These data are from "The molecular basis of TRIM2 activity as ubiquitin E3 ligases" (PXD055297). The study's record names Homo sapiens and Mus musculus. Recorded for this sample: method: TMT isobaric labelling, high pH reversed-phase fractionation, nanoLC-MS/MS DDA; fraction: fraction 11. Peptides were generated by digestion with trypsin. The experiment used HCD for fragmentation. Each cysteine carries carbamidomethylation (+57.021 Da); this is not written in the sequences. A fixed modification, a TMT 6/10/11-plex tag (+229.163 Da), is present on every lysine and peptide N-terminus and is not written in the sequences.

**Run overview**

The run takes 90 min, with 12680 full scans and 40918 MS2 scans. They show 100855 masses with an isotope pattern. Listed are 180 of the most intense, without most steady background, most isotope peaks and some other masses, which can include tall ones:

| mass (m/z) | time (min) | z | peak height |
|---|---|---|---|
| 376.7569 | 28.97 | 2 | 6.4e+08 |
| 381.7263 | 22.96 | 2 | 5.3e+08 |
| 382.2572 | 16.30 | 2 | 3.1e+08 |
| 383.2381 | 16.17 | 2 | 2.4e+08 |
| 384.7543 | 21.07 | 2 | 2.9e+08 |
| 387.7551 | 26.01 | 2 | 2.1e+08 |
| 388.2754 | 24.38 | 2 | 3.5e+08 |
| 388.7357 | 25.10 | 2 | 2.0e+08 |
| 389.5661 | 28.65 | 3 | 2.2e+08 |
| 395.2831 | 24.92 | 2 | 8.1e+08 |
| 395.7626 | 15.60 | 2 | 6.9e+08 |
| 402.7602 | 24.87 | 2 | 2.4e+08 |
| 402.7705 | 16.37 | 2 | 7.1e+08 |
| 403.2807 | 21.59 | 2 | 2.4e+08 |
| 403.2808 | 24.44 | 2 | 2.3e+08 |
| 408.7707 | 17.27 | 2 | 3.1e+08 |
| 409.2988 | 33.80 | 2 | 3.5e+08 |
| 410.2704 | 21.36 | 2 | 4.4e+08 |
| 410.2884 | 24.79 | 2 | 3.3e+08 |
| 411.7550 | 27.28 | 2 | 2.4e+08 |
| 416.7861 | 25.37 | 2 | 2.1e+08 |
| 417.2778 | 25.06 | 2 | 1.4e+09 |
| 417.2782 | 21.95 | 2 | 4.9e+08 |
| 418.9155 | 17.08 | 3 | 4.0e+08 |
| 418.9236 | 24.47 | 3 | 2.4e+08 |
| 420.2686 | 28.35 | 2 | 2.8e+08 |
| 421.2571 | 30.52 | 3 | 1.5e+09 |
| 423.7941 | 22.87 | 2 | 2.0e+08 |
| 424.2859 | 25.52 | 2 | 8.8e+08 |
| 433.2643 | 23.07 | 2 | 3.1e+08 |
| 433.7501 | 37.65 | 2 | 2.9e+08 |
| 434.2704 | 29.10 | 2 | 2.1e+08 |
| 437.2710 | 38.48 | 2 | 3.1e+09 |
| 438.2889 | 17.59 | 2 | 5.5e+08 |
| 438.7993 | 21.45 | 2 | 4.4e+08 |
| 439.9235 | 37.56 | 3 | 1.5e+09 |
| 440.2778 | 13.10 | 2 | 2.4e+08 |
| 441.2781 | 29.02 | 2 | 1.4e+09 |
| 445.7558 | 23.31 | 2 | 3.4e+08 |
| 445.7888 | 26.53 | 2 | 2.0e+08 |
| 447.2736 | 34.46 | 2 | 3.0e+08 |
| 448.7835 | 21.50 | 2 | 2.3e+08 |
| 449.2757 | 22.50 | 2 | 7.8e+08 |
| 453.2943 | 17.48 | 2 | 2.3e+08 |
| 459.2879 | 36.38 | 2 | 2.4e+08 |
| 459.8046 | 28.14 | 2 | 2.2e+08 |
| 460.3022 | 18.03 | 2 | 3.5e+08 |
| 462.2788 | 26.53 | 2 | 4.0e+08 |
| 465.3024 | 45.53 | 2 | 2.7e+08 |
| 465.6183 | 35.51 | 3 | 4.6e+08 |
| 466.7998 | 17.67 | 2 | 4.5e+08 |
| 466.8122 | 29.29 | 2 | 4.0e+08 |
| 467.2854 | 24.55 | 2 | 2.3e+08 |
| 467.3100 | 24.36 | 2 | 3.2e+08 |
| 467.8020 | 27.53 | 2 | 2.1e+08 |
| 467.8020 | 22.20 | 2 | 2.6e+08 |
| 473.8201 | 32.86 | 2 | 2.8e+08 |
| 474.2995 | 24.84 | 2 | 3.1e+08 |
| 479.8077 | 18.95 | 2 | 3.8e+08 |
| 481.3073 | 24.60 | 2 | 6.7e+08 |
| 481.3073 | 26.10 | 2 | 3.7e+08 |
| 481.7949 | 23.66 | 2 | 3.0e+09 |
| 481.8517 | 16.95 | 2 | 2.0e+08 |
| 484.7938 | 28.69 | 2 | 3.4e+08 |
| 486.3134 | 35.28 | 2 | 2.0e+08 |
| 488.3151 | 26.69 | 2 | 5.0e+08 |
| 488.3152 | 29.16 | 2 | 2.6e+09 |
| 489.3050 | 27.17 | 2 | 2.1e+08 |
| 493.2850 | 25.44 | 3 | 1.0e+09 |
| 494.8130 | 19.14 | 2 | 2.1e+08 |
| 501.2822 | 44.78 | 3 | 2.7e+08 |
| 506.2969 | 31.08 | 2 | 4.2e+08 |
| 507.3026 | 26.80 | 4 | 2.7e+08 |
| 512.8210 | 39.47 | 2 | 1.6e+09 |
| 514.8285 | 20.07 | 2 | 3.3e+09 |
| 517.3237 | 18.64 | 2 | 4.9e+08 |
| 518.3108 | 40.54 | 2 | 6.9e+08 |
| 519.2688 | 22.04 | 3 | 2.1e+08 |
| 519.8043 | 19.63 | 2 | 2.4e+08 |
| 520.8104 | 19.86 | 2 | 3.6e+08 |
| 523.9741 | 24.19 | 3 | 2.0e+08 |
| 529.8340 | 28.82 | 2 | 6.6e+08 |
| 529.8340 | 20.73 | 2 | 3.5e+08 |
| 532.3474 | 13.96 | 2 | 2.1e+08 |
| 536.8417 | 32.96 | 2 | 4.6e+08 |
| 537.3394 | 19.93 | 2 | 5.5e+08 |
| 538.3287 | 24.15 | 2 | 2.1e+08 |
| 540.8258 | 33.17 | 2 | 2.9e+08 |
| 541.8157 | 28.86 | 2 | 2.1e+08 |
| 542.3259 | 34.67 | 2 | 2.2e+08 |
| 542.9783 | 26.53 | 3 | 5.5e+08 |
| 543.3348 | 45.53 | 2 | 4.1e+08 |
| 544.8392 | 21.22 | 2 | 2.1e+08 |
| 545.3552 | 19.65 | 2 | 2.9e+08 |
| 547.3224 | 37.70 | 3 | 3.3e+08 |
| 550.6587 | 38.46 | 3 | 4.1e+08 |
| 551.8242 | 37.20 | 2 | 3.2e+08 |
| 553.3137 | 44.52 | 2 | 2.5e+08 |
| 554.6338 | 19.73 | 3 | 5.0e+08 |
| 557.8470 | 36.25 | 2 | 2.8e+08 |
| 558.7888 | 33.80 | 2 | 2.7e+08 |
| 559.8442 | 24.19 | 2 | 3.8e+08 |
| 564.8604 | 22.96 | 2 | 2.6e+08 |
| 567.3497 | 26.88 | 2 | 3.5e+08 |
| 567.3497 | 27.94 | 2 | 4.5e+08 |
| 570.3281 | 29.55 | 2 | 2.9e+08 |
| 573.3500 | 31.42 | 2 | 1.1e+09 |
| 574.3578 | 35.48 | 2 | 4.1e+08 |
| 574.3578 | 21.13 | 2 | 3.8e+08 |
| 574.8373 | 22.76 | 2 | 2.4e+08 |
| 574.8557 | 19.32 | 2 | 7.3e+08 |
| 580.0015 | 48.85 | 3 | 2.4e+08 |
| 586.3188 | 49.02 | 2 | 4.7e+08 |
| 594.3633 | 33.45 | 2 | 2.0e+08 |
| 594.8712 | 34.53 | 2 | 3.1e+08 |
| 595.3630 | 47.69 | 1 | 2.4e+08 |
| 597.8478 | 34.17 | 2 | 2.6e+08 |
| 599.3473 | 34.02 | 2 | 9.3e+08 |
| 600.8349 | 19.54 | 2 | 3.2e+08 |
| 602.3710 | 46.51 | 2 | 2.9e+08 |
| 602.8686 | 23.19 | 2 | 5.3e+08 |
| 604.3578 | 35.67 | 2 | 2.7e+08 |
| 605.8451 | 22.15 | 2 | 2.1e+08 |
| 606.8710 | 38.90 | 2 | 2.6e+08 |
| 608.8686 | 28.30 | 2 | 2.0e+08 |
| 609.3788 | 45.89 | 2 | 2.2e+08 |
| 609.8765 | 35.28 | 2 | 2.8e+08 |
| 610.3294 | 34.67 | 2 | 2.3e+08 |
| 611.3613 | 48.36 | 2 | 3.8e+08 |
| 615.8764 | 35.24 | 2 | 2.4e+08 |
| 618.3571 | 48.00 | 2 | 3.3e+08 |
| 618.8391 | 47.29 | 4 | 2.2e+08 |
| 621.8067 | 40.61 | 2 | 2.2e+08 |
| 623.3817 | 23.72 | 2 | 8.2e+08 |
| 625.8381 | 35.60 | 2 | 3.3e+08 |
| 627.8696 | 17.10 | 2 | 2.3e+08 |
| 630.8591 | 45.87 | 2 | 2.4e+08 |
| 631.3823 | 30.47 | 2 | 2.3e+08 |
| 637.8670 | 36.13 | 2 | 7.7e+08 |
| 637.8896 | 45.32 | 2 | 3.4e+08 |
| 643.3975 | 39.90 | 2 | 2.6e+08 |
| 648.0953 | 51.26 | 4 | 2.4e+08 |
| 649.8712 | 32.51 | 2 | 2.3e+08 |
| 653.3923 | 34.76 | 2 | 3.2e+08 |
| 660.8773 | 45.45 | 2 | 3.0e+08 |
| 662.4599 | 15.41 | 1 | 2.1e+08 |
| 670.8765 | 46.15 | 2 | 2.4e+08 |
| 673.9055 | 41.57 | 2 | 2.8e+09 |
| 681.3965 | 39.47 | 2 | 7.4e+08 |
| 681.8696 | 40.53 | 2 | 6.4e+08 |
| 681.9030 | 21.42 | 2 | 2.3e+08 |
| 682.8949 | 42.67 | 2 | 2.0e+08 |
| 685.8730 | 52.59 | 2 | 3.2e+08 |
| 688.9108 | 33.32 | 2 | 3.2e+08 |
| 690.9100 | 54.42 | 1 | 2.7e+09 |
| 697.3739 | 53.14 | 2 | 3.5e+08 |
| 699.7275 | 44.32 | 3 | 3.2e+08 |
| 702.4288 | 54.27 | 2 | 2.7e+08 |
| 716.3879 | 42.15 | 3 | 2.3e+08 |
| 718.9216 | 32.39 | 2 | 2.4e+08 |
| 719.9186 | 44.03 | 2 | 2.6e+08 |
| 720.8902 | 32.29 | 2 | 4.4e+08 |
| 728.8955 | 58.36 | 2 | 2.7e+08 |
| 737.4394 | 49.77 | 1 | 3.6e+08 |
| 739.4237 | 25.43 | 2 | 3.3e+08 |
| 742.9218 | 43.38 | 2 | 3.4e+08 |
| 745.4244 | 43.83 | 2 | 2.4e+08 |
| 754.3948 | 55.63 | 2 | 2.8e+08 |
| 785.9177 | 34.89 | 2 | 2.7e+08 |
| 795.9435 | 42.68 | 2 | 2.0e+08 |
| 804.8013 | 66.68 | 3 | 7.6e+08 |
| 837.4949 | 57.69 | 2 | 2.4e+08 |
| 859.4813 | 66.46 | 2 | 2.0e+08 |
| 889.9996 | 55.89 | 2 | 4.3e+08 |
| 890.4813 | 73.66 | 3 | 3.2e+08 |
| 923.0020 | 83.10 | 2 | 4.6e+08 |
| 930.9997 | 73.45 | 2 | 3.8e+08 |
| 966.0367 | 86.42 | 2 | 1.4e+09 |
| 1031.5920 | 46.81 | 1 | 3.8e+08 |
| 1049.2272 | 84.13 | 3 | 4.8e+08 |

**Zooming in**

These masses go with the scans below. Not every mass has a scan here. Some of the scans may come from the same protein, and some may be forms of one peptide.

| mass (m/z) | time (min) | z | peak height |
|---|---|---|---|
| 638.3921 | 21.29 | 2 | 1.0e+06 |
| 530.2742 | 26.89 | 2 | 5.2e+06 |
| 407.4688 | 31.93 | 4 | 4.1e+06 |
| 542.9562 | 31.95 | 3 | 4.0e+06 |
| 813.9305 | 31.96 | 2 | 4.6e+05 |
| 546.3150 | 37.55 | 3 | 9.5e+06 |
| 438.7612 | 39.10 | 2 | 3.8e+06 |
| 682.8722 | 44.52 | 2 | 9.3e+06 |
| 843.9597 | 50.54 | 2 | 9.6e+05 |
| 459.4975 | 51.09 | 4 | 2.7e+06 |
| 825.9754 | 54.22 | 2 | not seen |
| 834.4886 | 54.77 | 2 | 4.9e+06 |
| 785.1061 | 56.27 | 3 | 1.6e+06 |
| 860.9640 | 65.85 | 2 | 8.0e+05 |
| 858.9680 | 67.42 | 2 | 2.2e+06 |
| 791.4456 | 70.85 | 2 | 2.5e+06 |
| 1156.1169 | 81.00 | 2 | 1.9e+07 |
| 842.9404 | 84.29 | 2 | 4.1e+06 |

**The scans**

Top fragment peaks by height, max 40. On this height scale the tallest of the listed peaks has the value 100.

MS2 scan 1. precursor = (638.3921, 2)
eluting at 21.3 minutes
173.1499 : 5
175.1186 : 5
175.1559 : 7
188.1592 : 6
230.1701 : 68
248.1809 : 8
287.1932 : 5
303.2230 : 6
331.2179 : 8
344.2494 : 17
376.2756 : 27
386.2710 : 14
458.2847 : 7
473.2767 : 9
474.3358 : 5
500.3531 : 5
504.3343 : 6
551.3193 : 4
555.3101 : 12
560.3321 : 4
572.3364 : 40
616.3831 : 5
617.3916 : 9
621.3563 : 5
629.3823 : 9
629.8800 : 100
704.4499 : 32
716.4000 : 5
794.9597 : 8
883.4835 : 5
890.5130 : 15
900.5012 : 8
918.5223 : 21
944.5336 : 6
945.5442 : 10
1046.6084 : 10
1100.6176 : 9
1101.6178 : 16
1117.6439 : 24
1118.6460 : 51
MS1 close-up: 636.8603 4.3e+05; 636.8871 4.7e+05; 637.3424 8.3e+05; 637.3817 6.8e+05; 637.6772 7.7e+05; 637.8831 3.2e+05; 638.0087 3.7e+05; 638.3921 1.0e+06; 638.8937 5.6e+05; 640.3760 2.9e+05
Annotation: 376.2756 = y1, 504.3343 = y2, 704.4499 = y4, 890.5130 = y6, 386.2710 = b1, 572.3364 = b3, 900.5012 = b6, 555.3101 = b3-17, 883.4835 = b6-17, 629.3823 = parent-18^2, 629.8800 = parent-17^2, 230.1701 = cleaved tag
Call: RADSLQK (95%)
From: Cytoplasmic aconitate hydratase (Aco1, P28271)

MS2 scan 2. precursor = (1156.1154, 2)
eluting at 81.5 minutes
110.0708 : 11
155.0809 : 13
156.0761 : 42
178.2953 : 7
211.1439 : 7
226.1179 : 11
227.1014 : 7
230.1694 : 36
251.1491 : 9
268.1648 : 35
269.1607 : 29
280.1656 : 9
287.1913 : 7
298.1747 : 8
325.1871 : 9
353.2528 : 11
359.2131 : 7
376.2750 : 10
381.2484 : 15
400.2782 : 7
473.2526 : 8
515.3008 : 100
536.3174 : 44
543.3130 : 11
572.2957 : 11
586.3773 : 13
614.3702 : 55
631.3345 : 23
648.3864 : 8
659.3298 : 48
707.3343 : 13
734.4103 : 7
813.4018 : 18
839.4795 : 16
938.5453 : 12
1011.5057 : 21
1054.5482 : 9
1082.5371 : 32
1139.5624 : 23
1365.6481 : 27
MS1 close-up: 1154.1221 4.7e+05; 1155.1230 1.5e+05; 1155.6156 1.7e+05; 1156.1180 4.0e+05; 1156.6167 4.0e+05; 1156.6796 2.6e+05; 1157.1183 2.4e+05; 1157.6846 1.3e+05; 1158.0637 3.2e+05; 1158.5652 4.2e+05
Annotation: 156.0761 = y1, 269.1607 = y2, 536.3174 = y5, 287.1913 = b1, 572.2957 = b6, 659.3298 = b7, 813.4018 = b9, 1011.5057 = b11, 1082.5371 = b12, 1139.5624 = b13, 1365.6481 = b15, 251.1491 = y2-18, 631.3345 = a7, 1054.5482 = a12, 226.1179 = int(AGP), 268.1648 = int(LPG), 280.1656 = int(PLS-18), 298.1747 = int(PLS), 381.2484 = int(LPGI), 110.0708 = Imm-H, 230.1694 = cleaved tag
Call: GGGGGGSPGPTAGPEPLSLPGILH (90%)
From: Striatin-4 (Strn4, P58404)

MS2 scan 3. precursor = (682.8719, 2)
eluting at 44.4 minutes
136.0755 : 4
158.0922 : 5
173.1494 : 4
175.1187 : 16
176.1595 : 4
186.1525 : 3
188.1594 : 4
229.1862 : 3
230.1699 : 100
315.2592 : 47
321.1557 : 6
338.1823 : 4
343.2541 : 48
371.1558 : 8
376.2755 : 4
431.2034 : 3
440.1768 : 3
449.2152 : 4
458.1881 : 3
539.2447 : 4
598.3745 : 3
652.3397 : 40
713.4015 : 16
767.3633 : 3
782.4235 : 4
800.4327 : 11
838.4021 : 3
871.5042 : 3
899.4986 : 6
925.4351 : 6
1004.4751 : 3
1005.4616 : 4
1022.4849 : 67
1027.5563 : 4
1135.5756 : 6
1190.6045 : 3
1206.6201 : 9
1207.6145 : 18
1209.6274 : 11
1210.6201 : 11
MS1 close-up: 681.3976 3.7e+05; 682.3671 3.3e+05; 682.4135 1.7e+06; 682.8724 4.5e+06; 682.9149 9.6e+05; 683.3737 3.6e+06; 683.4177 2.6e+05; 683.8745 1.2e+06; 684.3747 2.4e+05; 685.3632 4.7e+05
Annotation: 175.1187 = y1, 338.1823 = y2, 652.3397 = y5, 767.3633 = y6, 838.4021 = y7, 925.4351 = y8, 1022.4849 = y9, 343.2541 = b1, 598.3745 = b4, 713.4015 = b5, 800.4327 = b6, 899.4986 = b7, 1027.5563 = b8, 158.0922 = y1-17, 321.1557 = y2-17, 449.2152 = y3-17, 1004.4751 = y9-18, 1005.4616 = y9-17, 782.4235 = b6-18, 315.2592 = a1, 871.5042 = a7, 371.1558 = int(PSAD), 458.1881 = int(PSADS), 136.0755 = Imm-Y, 230.1699 = cleaved tag
Call: LPSADSVQYR (99%)
From: MKIAA0225 protein (Nup205, Q6ZQG1)

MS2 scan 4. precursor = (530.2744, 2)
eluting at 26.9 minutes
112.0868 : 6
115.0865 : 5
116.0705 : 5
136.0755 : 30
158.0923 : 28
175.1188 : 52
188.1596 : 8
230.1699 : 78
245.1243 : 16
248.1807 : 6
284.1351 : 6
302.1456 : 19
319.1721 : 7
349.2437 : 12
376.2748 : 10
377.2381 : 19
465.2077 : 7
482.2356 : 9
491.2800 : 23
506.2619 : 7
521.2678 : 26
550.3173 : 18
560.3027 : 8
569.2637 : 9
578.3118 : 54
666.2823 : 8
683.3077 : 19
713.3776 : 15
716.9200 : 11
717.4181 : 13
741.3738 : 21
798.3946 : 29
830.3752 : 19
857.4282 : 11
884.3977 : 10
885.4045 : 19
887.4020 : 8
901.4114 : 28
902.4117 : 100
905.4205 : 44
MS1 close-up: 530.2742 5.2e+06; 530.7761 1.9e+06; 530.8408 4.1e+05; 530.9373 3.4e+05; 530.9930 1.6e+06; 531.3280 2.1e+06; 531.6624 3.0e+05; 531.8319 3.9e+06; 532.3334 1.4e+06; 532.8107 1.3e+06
Annotation: 175.1188 = y1, 319.1721 = y3, 482.2356 = y4, 569.2637 = y5, 683.3077 = y6, 377.2381 = b1, 491.2800 = b2, 578.3118 = b3, 741.3738 = b4, 798.3946 = b5, 158.0923 = y1-17, 245.1243 = y2-17, 302.1456 = y3-17, 465.2077 = y4-17, 666.2823 = y6-17, 560.3027 = b3-18, 349.2437 = a1, 550.3173 = a3, 713.3776 = a4, 521.2678 = parent-18^2, 112.0868 = Imm-R-17, 136.0755 = Imm-Y, 230.1699 = cleaved tag
Call: FNSYGSR (99%)
From: Cytoplasmic aconitate hydratase (Aco1, P28271)

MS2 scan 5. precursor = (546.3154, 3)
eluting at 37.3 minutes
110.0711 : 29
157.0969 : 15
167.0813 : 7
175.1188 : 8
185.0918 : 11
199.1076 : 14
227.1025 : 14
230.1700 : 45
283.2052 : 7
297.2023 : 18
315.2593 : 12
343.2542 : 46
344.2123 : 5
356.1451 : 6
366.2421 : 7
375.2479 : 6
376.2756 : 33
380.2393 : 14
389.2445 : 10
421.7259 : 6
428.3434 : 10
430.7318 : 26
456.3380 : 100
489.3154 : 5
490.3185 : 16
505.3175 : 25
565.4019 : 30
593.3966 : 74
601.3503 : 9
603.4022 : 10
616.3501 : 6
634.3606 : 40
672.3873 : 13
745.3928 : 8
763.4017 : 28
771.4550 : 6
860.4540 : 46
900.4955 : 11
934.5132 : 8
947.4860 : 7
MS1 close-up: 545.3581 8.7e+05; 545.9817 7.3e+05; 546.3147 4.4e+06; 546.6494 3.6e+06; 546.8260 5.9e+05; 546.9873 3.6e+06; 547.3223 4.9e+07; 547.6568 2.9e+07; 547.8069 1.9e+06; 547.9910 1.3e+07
Annotation: 376.2756 = y1, 505.3175 = y2, 634.3606 = y3, 763.4017 = y4, 860.4540 = y5, 430.7318 = y5^2, 947.4860 = y6, 343.2542 = b1, 456.3380 = b2, 593.3966 = b3, 297.2023 = b3^2, 389.2445 = b5^2, 616.3501 = y3-18, 745.3928 = y4-18, 421.7259 = y5-18^2, 380.2393 = b5-18^2, 315.2593 = a1, 428.3434 = a2, 565.4019 = a3, 157.0969 = int(PS-28), 167.0813 = int(PS-18), 185.0918 = int(PS), 199.1076 = int(PE-28), 227.1025 = int(PE), 356.1451 = int(PEE), 110.0711 = Imm-H, 230.1700 = cleaved tag
Call: LLHPSPEEEK (99%)
From: Small ribosomal subunit protein eS27 (Rps27, Q6ZWU9)

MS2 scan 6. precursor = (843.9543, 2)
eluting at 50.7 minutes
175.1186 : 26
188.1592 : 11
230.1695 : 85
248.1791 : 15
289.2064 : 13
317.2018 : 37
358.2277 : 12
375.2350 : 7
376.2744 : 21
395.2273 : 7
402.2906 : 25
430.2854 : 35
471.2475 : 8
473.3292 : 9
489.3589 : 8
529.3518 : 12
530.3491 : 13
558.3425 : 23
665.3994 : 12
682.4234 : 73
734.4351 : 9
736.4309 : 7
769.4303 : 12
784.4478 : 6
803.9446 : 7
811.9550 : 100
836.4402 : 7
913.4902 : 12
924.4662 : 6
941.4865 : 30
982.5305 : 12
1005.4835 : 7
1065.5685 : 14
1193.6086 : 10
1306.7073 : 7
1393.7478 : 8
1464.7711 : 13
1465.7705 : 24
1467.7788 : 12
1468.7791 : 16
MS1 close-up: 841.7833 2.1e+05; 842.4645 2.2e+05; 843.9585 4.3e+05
Annotation: 175.1186 = y1, 375.2350 = y3, 682.4234 = y6, 982.5305 = y9, 317.2018 = b1, 430.2854 = b2, 558.3425 = b3, 1005.4835 = b7, 665.3994 = y6-17, 1065.5685 = y10-64, 1306.7073 = y12-64, 941.4865 = b7-64, 289.2064 = a1, 402.2906 = a2, 530.3491 = a3, 811.9550 = parent-64^2, 395.2273 = int(PPIS), 230.1695 = cleaved tag
Call: SIQM(ox)GNEPPISLR (99%)
From: MKIAA0225 protein (Nup205, Q6ZQG1)

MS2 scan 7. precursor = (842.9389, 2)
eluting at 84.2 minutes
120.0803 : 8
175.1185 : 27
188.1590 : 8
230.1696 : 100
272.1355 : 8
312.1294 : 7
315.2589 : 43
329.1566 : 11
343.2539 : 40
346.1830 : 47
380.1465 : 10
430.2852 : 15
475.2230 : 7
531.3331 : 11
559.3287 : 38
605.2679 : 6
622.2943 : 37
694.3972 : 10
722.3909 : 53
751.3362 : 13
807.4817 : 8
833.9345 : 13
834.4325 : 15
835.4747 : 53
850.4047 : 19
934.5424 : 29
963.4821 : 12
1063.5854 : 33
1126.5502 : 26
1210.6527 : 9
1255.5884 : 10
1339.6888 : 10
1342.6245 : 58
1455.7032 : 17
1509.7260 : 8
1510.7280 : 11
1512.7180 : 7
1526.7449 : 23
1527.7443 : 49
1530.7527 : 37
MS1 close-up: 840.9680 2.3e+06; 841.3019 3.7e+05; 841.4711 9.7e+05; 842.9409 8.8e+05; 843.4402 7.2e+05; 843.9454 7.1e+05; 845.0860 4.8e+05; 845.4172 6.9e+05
Annotation: 175.1185 = y1, 346.1830 = y3, 475.2230 = y4, 622.2943 = y5, 751.3362 = y6, 850.4047 = y7, 963.4821 = y8, 1126.5502 = y9, 1255.5884 = y10, 1342.6245 = y11, 343.2539 = b1, 430.2852 = b2, 559.3287 = b3, 722.3909 = b4, 835.4747 = b5, 934.5424 = b6, 1063.5854 = b7, 1210.6527 = b8, 1339.6888 = b9, 272.1355 = y2-17, 329.1566 = y3-17, 605.2679 = y5-17, 315.2589 = a1, 531.3331 = a3, 694.3972 = a4, 807.4817 = a5, 833.9345 = parent-18^2, 834.4325 = parent-17^2, 380.1465 = int(SEY), 120.0803 = Imm-F, 230.1696 = cleaved tag
Call: ISEYIVEFEGNR (99%)
From: Neural cell adhesion molecule L1-like protein (Chl1, P70232)

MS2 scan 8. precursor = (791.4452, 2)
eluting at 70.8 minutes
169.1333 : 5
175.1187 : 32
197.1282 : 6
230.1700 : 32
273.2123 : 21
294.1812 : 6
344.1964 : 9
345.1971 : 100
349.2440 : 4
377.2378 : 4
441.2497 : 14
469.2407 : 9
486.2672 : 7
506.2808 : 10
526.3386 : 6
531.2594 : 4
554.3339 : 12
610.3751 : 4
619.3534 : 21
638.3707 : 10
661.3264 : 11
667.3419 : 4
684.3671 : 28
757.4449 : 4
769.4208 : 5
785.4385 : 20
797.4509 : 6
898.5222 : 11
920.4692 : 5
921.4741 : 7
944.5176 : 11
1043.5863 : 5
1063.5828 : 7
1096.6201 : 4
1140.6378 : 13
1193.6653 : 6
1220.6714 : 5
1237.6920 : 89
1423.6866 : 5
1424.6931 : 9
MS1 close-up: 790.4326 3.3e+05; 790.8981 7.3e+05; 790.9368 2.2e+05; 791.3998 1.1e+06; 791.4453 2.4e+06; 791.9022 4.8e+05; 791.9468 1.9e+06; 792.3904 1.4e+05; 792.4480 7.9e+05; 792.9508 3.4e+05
Annotation: 175.1187 = y1, 486.2672 = y4, 684.3671 = y6, 797.4509 = y7, 944.5176 = y8, 1043.5863 = y9, 1140.6378 = y10, 1237.6920 = y11, 619.3534 = y11^2, 345.1971 = b1, 638.3707 = b4, 785.4385 = b5, 898.5222 = b6, 1096.6201 = b8, 1193.6653 = b9, 469.2407 = y4-17, 667.3419 = y6-17, 1220.6714 = y11-17, 610.3751 = a4, 757.4449 = a5, 169.1333 = int(PV-28), 197.1282 = int(PV), 294.1812 = int(PPV), 344.1964 = int(PVF), 441.2497 = int(PPVF), 554.3339 = int(PPVFI), 230.1700 = cleaved tag
Call: DPPVFIPTPVDR (99%)
From: MKIAA0225 protein (Nup205, Q6ZQG1)

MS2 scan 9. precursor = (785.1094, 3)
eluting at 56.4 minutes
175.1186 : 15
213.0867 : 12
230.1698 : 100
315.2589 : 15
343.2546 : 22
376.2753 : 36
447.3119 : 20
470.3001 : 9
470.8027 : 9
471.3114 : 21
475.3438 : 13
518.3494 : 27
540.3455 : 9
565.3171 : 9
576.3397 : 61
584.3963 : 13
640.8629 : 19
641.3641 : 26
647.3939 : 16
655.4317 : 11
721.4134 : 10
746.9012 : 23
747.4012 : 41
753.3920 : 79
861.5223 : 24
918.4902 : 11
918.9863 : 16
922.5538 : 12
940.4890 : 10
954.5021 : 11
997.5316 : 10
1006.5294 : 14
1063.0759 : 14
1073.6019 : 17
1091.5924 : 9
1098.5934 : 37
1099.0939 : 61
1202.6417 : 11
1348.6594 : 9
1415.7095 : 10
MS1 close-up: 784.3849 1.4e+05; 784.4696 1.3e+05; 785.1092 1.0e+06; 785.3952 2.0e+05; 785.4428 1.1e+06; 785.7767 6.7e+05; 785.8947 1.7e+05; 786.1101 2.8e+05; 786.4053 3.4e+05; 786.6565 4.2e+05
Annotation: 376.2753 = y1, 447.3119 = y2, 518.3494 = y3, 647.3939 = y4, 861.5223 = y6, 1073.6019 = y8, 1202.6417 = y9, 343.2546 = b1, 471.3114 = b2, 584.3963 = b3, 655.4317 = b4, 470.3001 = b6^2, 576.3397 = b8^2, 640.8629 = b9^2, 746.9012 = b11^2, 918.4902 = b14^2, 315.2589 = a1, 213.0867 = int(PD), 230.1698 = cleaved tag, 470.8027 = b6^2 13C, 641.3641 = b9^2 13C, 747.4012 = b11^2 13C, 918.9863 = b14^2 13C
Call: LQIAQRPDEPDTLEAAK (99%)
From: MKIAA0225 protein (Nup205, Q6ZQG1)

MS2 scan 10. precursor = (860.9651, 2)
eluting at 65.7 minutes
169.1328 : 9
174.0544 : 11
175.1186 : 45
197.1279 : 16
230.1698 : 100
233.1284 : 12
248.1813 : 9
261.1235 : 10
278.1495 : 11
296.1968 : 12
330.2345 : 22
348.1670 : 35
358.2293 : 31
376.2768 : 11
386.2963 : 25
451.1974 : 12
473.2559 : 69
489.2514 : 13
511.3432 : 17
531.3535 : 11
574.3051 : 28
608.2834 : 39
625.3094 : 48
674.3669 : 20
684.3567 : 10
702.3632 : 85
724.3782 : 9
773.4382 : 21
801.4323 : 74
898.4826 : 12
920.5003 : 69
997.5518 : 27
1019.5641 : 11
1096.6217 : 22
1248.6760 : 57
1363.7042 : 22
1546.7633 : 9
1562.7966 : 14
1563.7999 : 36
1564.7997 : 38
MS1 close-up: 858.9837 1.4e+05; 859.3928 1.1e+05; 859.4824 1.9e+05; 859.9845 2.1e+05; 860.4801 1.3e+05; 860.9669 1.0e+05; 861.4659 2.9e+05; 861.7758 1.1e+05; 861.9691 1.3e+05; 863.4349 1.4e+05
Annotation: 175.1186 = y1, 625.3094 = y4, 724.3782 = y5, 920.5003 = y7, 1019.5641 = y8, 1248.6760 = y10, 1363.7042 = y11, 358.2293 = b1, 473.2559 = b2, 574.3051 = b3, 702.3632 = b4, 801.4323 = b5, 898.4826 = b6, 997.5518 = b7, 1096.6217 = b8, 348.1670 = y2-17, 608.2834 = y4-17, 684.3567 = b4-18, 330.2345 = a1, 674.3669 = a4, 773.4382 = a5, 169.1328 = int(VP-28), 197.1279 = int(VP), 233.1284 = int(PY-28), 261.1235 = int(PY), 296.1968 = int(VPV), 451.1974 = int(PYW(kyn)), 230.1698 = cleaved tag
Call: QDTQVPVVPYW(kyn)R (90%)
From: MKIAA0225 protein (Nup205, Q6ZQG1)

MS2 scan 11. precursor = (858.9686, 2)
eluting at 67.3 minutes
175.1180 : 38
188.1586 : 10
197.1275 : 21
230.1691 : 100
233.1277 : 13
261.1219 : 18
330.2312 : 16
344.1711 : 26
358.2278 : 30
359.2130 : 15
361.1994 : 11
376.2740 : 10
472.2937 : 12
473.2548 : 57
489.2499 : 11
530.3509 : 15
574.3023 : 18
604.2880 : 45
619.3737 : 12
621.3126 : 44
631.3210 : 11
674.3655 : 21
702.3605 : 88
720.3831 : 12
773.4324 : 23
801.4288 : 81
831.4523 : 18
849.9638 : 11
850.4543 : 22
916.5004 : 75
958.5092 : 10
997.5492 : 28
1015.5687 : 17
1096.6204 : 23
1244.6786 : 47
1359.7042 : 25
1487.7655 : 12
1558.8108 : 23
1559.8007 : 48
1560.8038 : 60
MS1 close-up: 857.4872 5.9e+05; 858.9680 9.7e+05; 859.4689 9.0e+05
Relative to scan 10, this peptide measures about 3.99 Da lighter. Shared peaks include that scan's b1, b2, b3, b4, b5, b7, b8 and y1. Shifted by that mass: that scan's y4 to 621.3126, y5 to 720.3831, y7 to 916.5004, y8 to 1015.5687, y10 to 1244.6786.
Annotation: 175.1180 = y1, 361.1994 = y2, 621.3126 = y4, 720.3831 = y5, 916.5004 = y7, 1015.5687 = y8, 1244.6786 = y10, 1359.7042 = y11, 358.2278 = b1, 473.2548 = b2, 574.3023 = b3, 702.3605 = b4, 801.4288 = b5, 997.5492 = b7, 1096.6204 = b8, 344.1711 = y2-17, 604.2880 = y4-17, 330.2312 = a1, 674.3655 = a4, 773.4324 = a5, 849.9638 = parent-18^2, 850.4543 = parent-17^2, 197.1275 = int(VP), 233.1277 = int(PY-28), 261.1219 = int(PY), 230.1691 = cleaved tag
Call: QDTQVPVVPYWR (99%)
From: MKIAA0225 protein (Nup205, Q6ZQG1)

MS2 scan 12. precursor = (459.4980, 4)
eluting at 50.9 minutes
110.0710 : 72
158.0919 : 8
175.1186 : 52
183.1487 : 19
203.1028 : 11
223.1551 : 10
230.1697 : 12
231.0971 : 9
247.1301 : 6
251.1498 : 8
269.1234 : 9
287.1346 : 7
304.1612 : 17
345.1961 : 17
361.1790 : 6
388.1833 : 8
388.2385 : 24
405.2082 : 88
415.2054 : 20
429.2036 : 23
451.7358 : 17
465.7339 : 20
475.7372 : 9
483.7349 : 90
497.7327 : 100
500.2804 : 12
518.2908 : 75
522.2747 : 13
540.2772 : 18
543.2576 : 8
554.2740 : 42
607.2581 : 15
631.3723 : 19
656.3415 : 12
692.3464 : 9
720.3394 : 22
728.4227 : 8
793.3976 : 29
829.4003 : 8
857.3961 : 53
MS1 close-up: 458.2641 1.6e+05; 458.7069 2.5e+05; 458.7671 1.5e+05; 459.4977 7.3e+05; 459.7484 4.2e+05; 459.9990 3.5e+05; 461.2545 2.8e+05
Annotation: 175.1186 = y1, 304.1612 = y2, 405.2082 = y3, 518.2908 = y4, 631.3723 = y5, 728.4227 = y6, 345.1961 = b1, 607.2581 = b3, 720.3394 = b4, 857.3961 = b5, 429.2036 = b5^2, 497.7327 = b6^2, 554.2740 = b7^2, 158.0919 = y1-17, 287.1346 = y2-17, 388.1833 = y3-17, 500.2804 = y4-18, 543.2576 = b3-64, 656.3415 = b4-64, 793.3976 = b5-64, 692.3464 = a4, 829.4003 = a5, 203.1028 = int(TE-28), 223.1551 = int(IH-28), 231.0971 = int(TE), 251.1498 = int(IH), 110.0710 = Imm-H, 230.1697 = cleaved tag
Call: DDM(ox)IHHLPLLTER (99%)
From: MKIAA0225 protein (Nup205, Q6ZQG1)

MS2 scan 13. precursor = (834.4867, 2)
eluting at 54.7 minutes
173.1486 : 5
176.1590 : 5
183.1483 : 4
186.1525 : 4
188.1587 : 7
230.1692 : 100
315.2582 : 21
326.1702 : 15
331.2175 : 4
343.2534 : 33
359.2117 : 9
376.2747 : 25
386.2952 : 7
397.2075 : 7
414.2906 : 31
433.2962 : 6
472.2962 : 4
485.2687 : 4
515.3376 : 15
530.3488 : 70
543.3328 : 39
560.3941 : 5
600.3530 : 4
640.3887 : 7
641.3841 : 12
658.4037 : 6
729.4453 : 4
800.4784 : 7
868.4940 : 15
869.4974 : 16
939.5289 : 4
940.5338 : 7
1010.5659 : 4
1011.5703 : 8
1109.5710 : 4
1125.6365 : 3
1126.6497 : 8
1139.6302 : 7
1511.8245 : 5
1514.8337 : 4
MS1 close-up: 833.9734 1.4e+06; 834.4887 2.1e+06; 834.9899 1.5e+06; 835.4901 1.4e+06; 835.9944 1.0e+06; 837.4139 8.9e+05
Annotation: 376.2747 = y1, 433.2962 = y2, 530.3488 = y3, 658.4037 = y4, 729.4453 = y5, 800.4784 = y6, 1125.6365 = y9, 343.2534 = b1, 414.2906 = b2, 543.3328 = b3, 640.3887 = b4, 868.4940 = b6, 939.5289 = b7, 1010.5659 = b8, 641.3841 = y4-17, 1011.5703 = y8-17, 315.2582 = a1, 386.2952 = a2, 515.3376 = a3, 326.1702 = int(PLD), 397.2075 = int(PLDA), 230.1692 = cleaved tag, 869.4974 = b6 13C
Call: LAEPLDAAQPGK (99%)
From: Cytoplasmic aconitate hydratase (Aco1, P28271)

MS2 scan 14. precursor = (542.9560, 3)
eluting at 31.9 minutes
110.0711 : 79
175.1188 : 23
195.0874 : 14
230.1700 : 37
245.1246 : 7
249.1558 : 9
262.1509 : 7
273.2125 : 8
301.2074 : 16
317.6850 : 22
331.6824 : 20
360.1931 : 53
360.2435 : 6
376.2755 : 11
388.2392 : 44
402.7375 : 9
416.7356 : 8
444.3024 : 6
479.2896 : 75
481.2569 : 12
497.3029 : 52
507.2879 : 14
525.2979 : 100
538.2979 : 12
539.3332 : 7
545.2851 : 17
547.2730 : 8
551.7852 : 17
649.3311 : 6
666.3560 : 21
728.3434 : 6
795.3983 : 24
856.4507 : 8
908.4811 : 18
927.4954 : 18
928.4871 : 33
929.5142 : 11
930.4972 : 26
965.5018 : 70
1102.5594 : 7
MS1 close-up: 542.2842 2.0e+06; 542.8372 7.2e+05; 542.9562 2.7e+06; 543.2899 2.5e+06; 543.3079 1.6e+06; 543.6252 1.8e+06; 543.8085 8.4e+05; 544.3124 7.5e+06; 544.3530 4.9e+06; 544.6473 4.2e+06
Annotation: 175.1188 = y1, 262.1509 = y2, 538.2979 = y4, 666.3560 = y5, 795.3983 = y6, 908.4811 = y7, 965.5018 = y8, 1102.5594 = y9, 551.7852 = y9^2, 301.2074 = b1, 388.2392 = b2, 525.2979 = b3, 331.6824 = b4^2, 360.1931 = b5^2, 416.7356 = b6^2, 481.2569 = b7^2, 545.2851 = b8^2, 245.1246 = y2-17, 649.3311 = y5-17, 507.2879 = b3-18, 273.2125 = a1, 360.2435 = a2, 497.3029 = a3, 195.0874 = int(HG), 110.0711 = Imm-H, 230.1700 = cleaved tag
Call: ASHHGLEQYLSR (99%)
From: Guided entry of tail-anchored proteins factor CAMLG (Camlg, P49070)

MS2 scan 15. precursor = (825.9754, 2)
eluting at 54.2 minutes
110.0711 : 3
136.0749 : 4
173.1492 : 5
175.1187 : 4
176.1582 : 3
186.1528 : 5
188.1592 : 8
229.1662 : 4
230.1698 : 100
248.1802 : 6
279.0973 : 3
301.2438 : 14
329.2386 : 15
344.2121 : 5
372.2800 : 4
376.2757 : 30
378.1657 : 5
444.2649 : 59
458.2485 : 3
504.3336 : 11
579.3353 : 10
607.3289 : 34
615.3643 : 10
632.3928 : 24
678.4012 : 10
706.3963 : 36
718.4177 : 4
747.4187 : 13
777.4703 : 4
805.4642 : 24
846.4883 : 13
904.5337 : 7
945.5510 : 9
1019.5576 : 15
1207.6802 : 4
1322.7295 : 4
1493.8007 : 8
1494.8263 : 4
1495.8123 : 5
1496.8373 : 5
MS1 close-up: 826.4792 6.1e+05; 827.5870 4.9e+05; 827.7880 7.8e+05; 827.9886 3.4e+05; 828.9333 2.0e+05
Annotation: 376.2757 = y1, 504.3336 = y2, 632.3928 = y3, 747.4187 = y4, 846.4883 = y5, 945.5510 = y6, 1207.6802 = y8, 329.2386 = b1, 444.2649 = b2, 607.3289 = b3, 706.3963 = b4, 805.4642 = b5, 904.5337 = b6, 1019.5576 = b7, 615.3643 = y3-17, 301.2438 = a1, 579.3353 = a3, 678.4012 = a4, 777.4703 = a5, 279.0973 = int(DY), 378.1657 = int(DYV), 136.0749 = Imm-Y, 230.1698 = cleaved tag
Call: VDYVVVDQQK (99%)
From: GRB2-associated-binding protein 1 (Gab1, Q9QYY0)

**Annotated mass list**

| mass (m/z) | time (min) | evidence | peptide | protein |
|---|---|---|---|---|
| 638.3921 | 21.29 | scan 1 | RADSLQK | Aco1 |
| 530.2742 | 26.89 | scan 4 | FNSYGSR | Aco1 |
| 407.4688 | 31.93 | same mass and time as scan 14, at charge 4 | ASHHGLEQYLSR | Camlg |
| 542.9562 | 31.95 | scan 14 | ASHHGLEQYLSR | Camlg |
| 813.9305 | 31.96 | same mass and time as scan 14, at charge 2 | ASHHGLEQYLSR | Camlg |
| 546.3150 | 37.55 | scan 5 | LLHPSPEEEK | Rps27 |
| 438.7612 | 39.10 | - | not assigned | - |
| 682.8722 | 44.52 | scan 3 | LPSADSVQYR | Nup205 |
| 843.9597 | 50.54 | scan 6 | SIQM(ox)GNEPPISLR | Nup205 |
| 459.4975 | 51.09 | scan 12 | DDM(ox)IHHLPLLTER | Nup205 |
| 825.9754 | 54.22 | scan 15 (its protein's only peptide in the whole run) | VDYVVVDQQK | Gab1 (rests on one peptide) |
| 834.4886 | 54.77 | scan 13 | LAEPLDAAQPGK | Aco1 |
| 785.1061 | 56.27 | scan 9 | LQIAQRPDEPDTLEAAK | Nup205 |
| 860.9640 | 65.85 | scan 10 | QDTQVPVVPYW(kyn)R | Nup205 |
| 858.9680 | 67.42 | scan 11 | QDTQVPVVPYWR | Nup205 |
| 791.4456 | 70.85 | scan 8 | DPPVFIPTPVDR | Nup205 |
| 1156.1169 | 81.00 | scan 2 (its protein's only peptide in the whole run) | GGGGGGSPGPTAGPEPLSLPGILH | Strn4 (rests on one peptide) |
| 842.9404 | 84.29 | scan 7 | ISEYIVEFEGNR | Chl1 |

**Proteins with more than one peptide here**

- Scans 1, 4 and 13: 3 peptides of Cytoplasmic aconitate hydratase (Aco1, P28271). These scans cover residues 8-19, 135-141 and 706-712 of its 889 residues.
- Scans 3, 6, 8, 9, 10, 11 and 12: 6 peptides of MKIAA0225 protein (Nup205, Q6ZQG1). These scans cover residues 351-363, 483-495, 632-641, 1488-1504, 1663-1674 and 1857-1868 of its 2067 residues.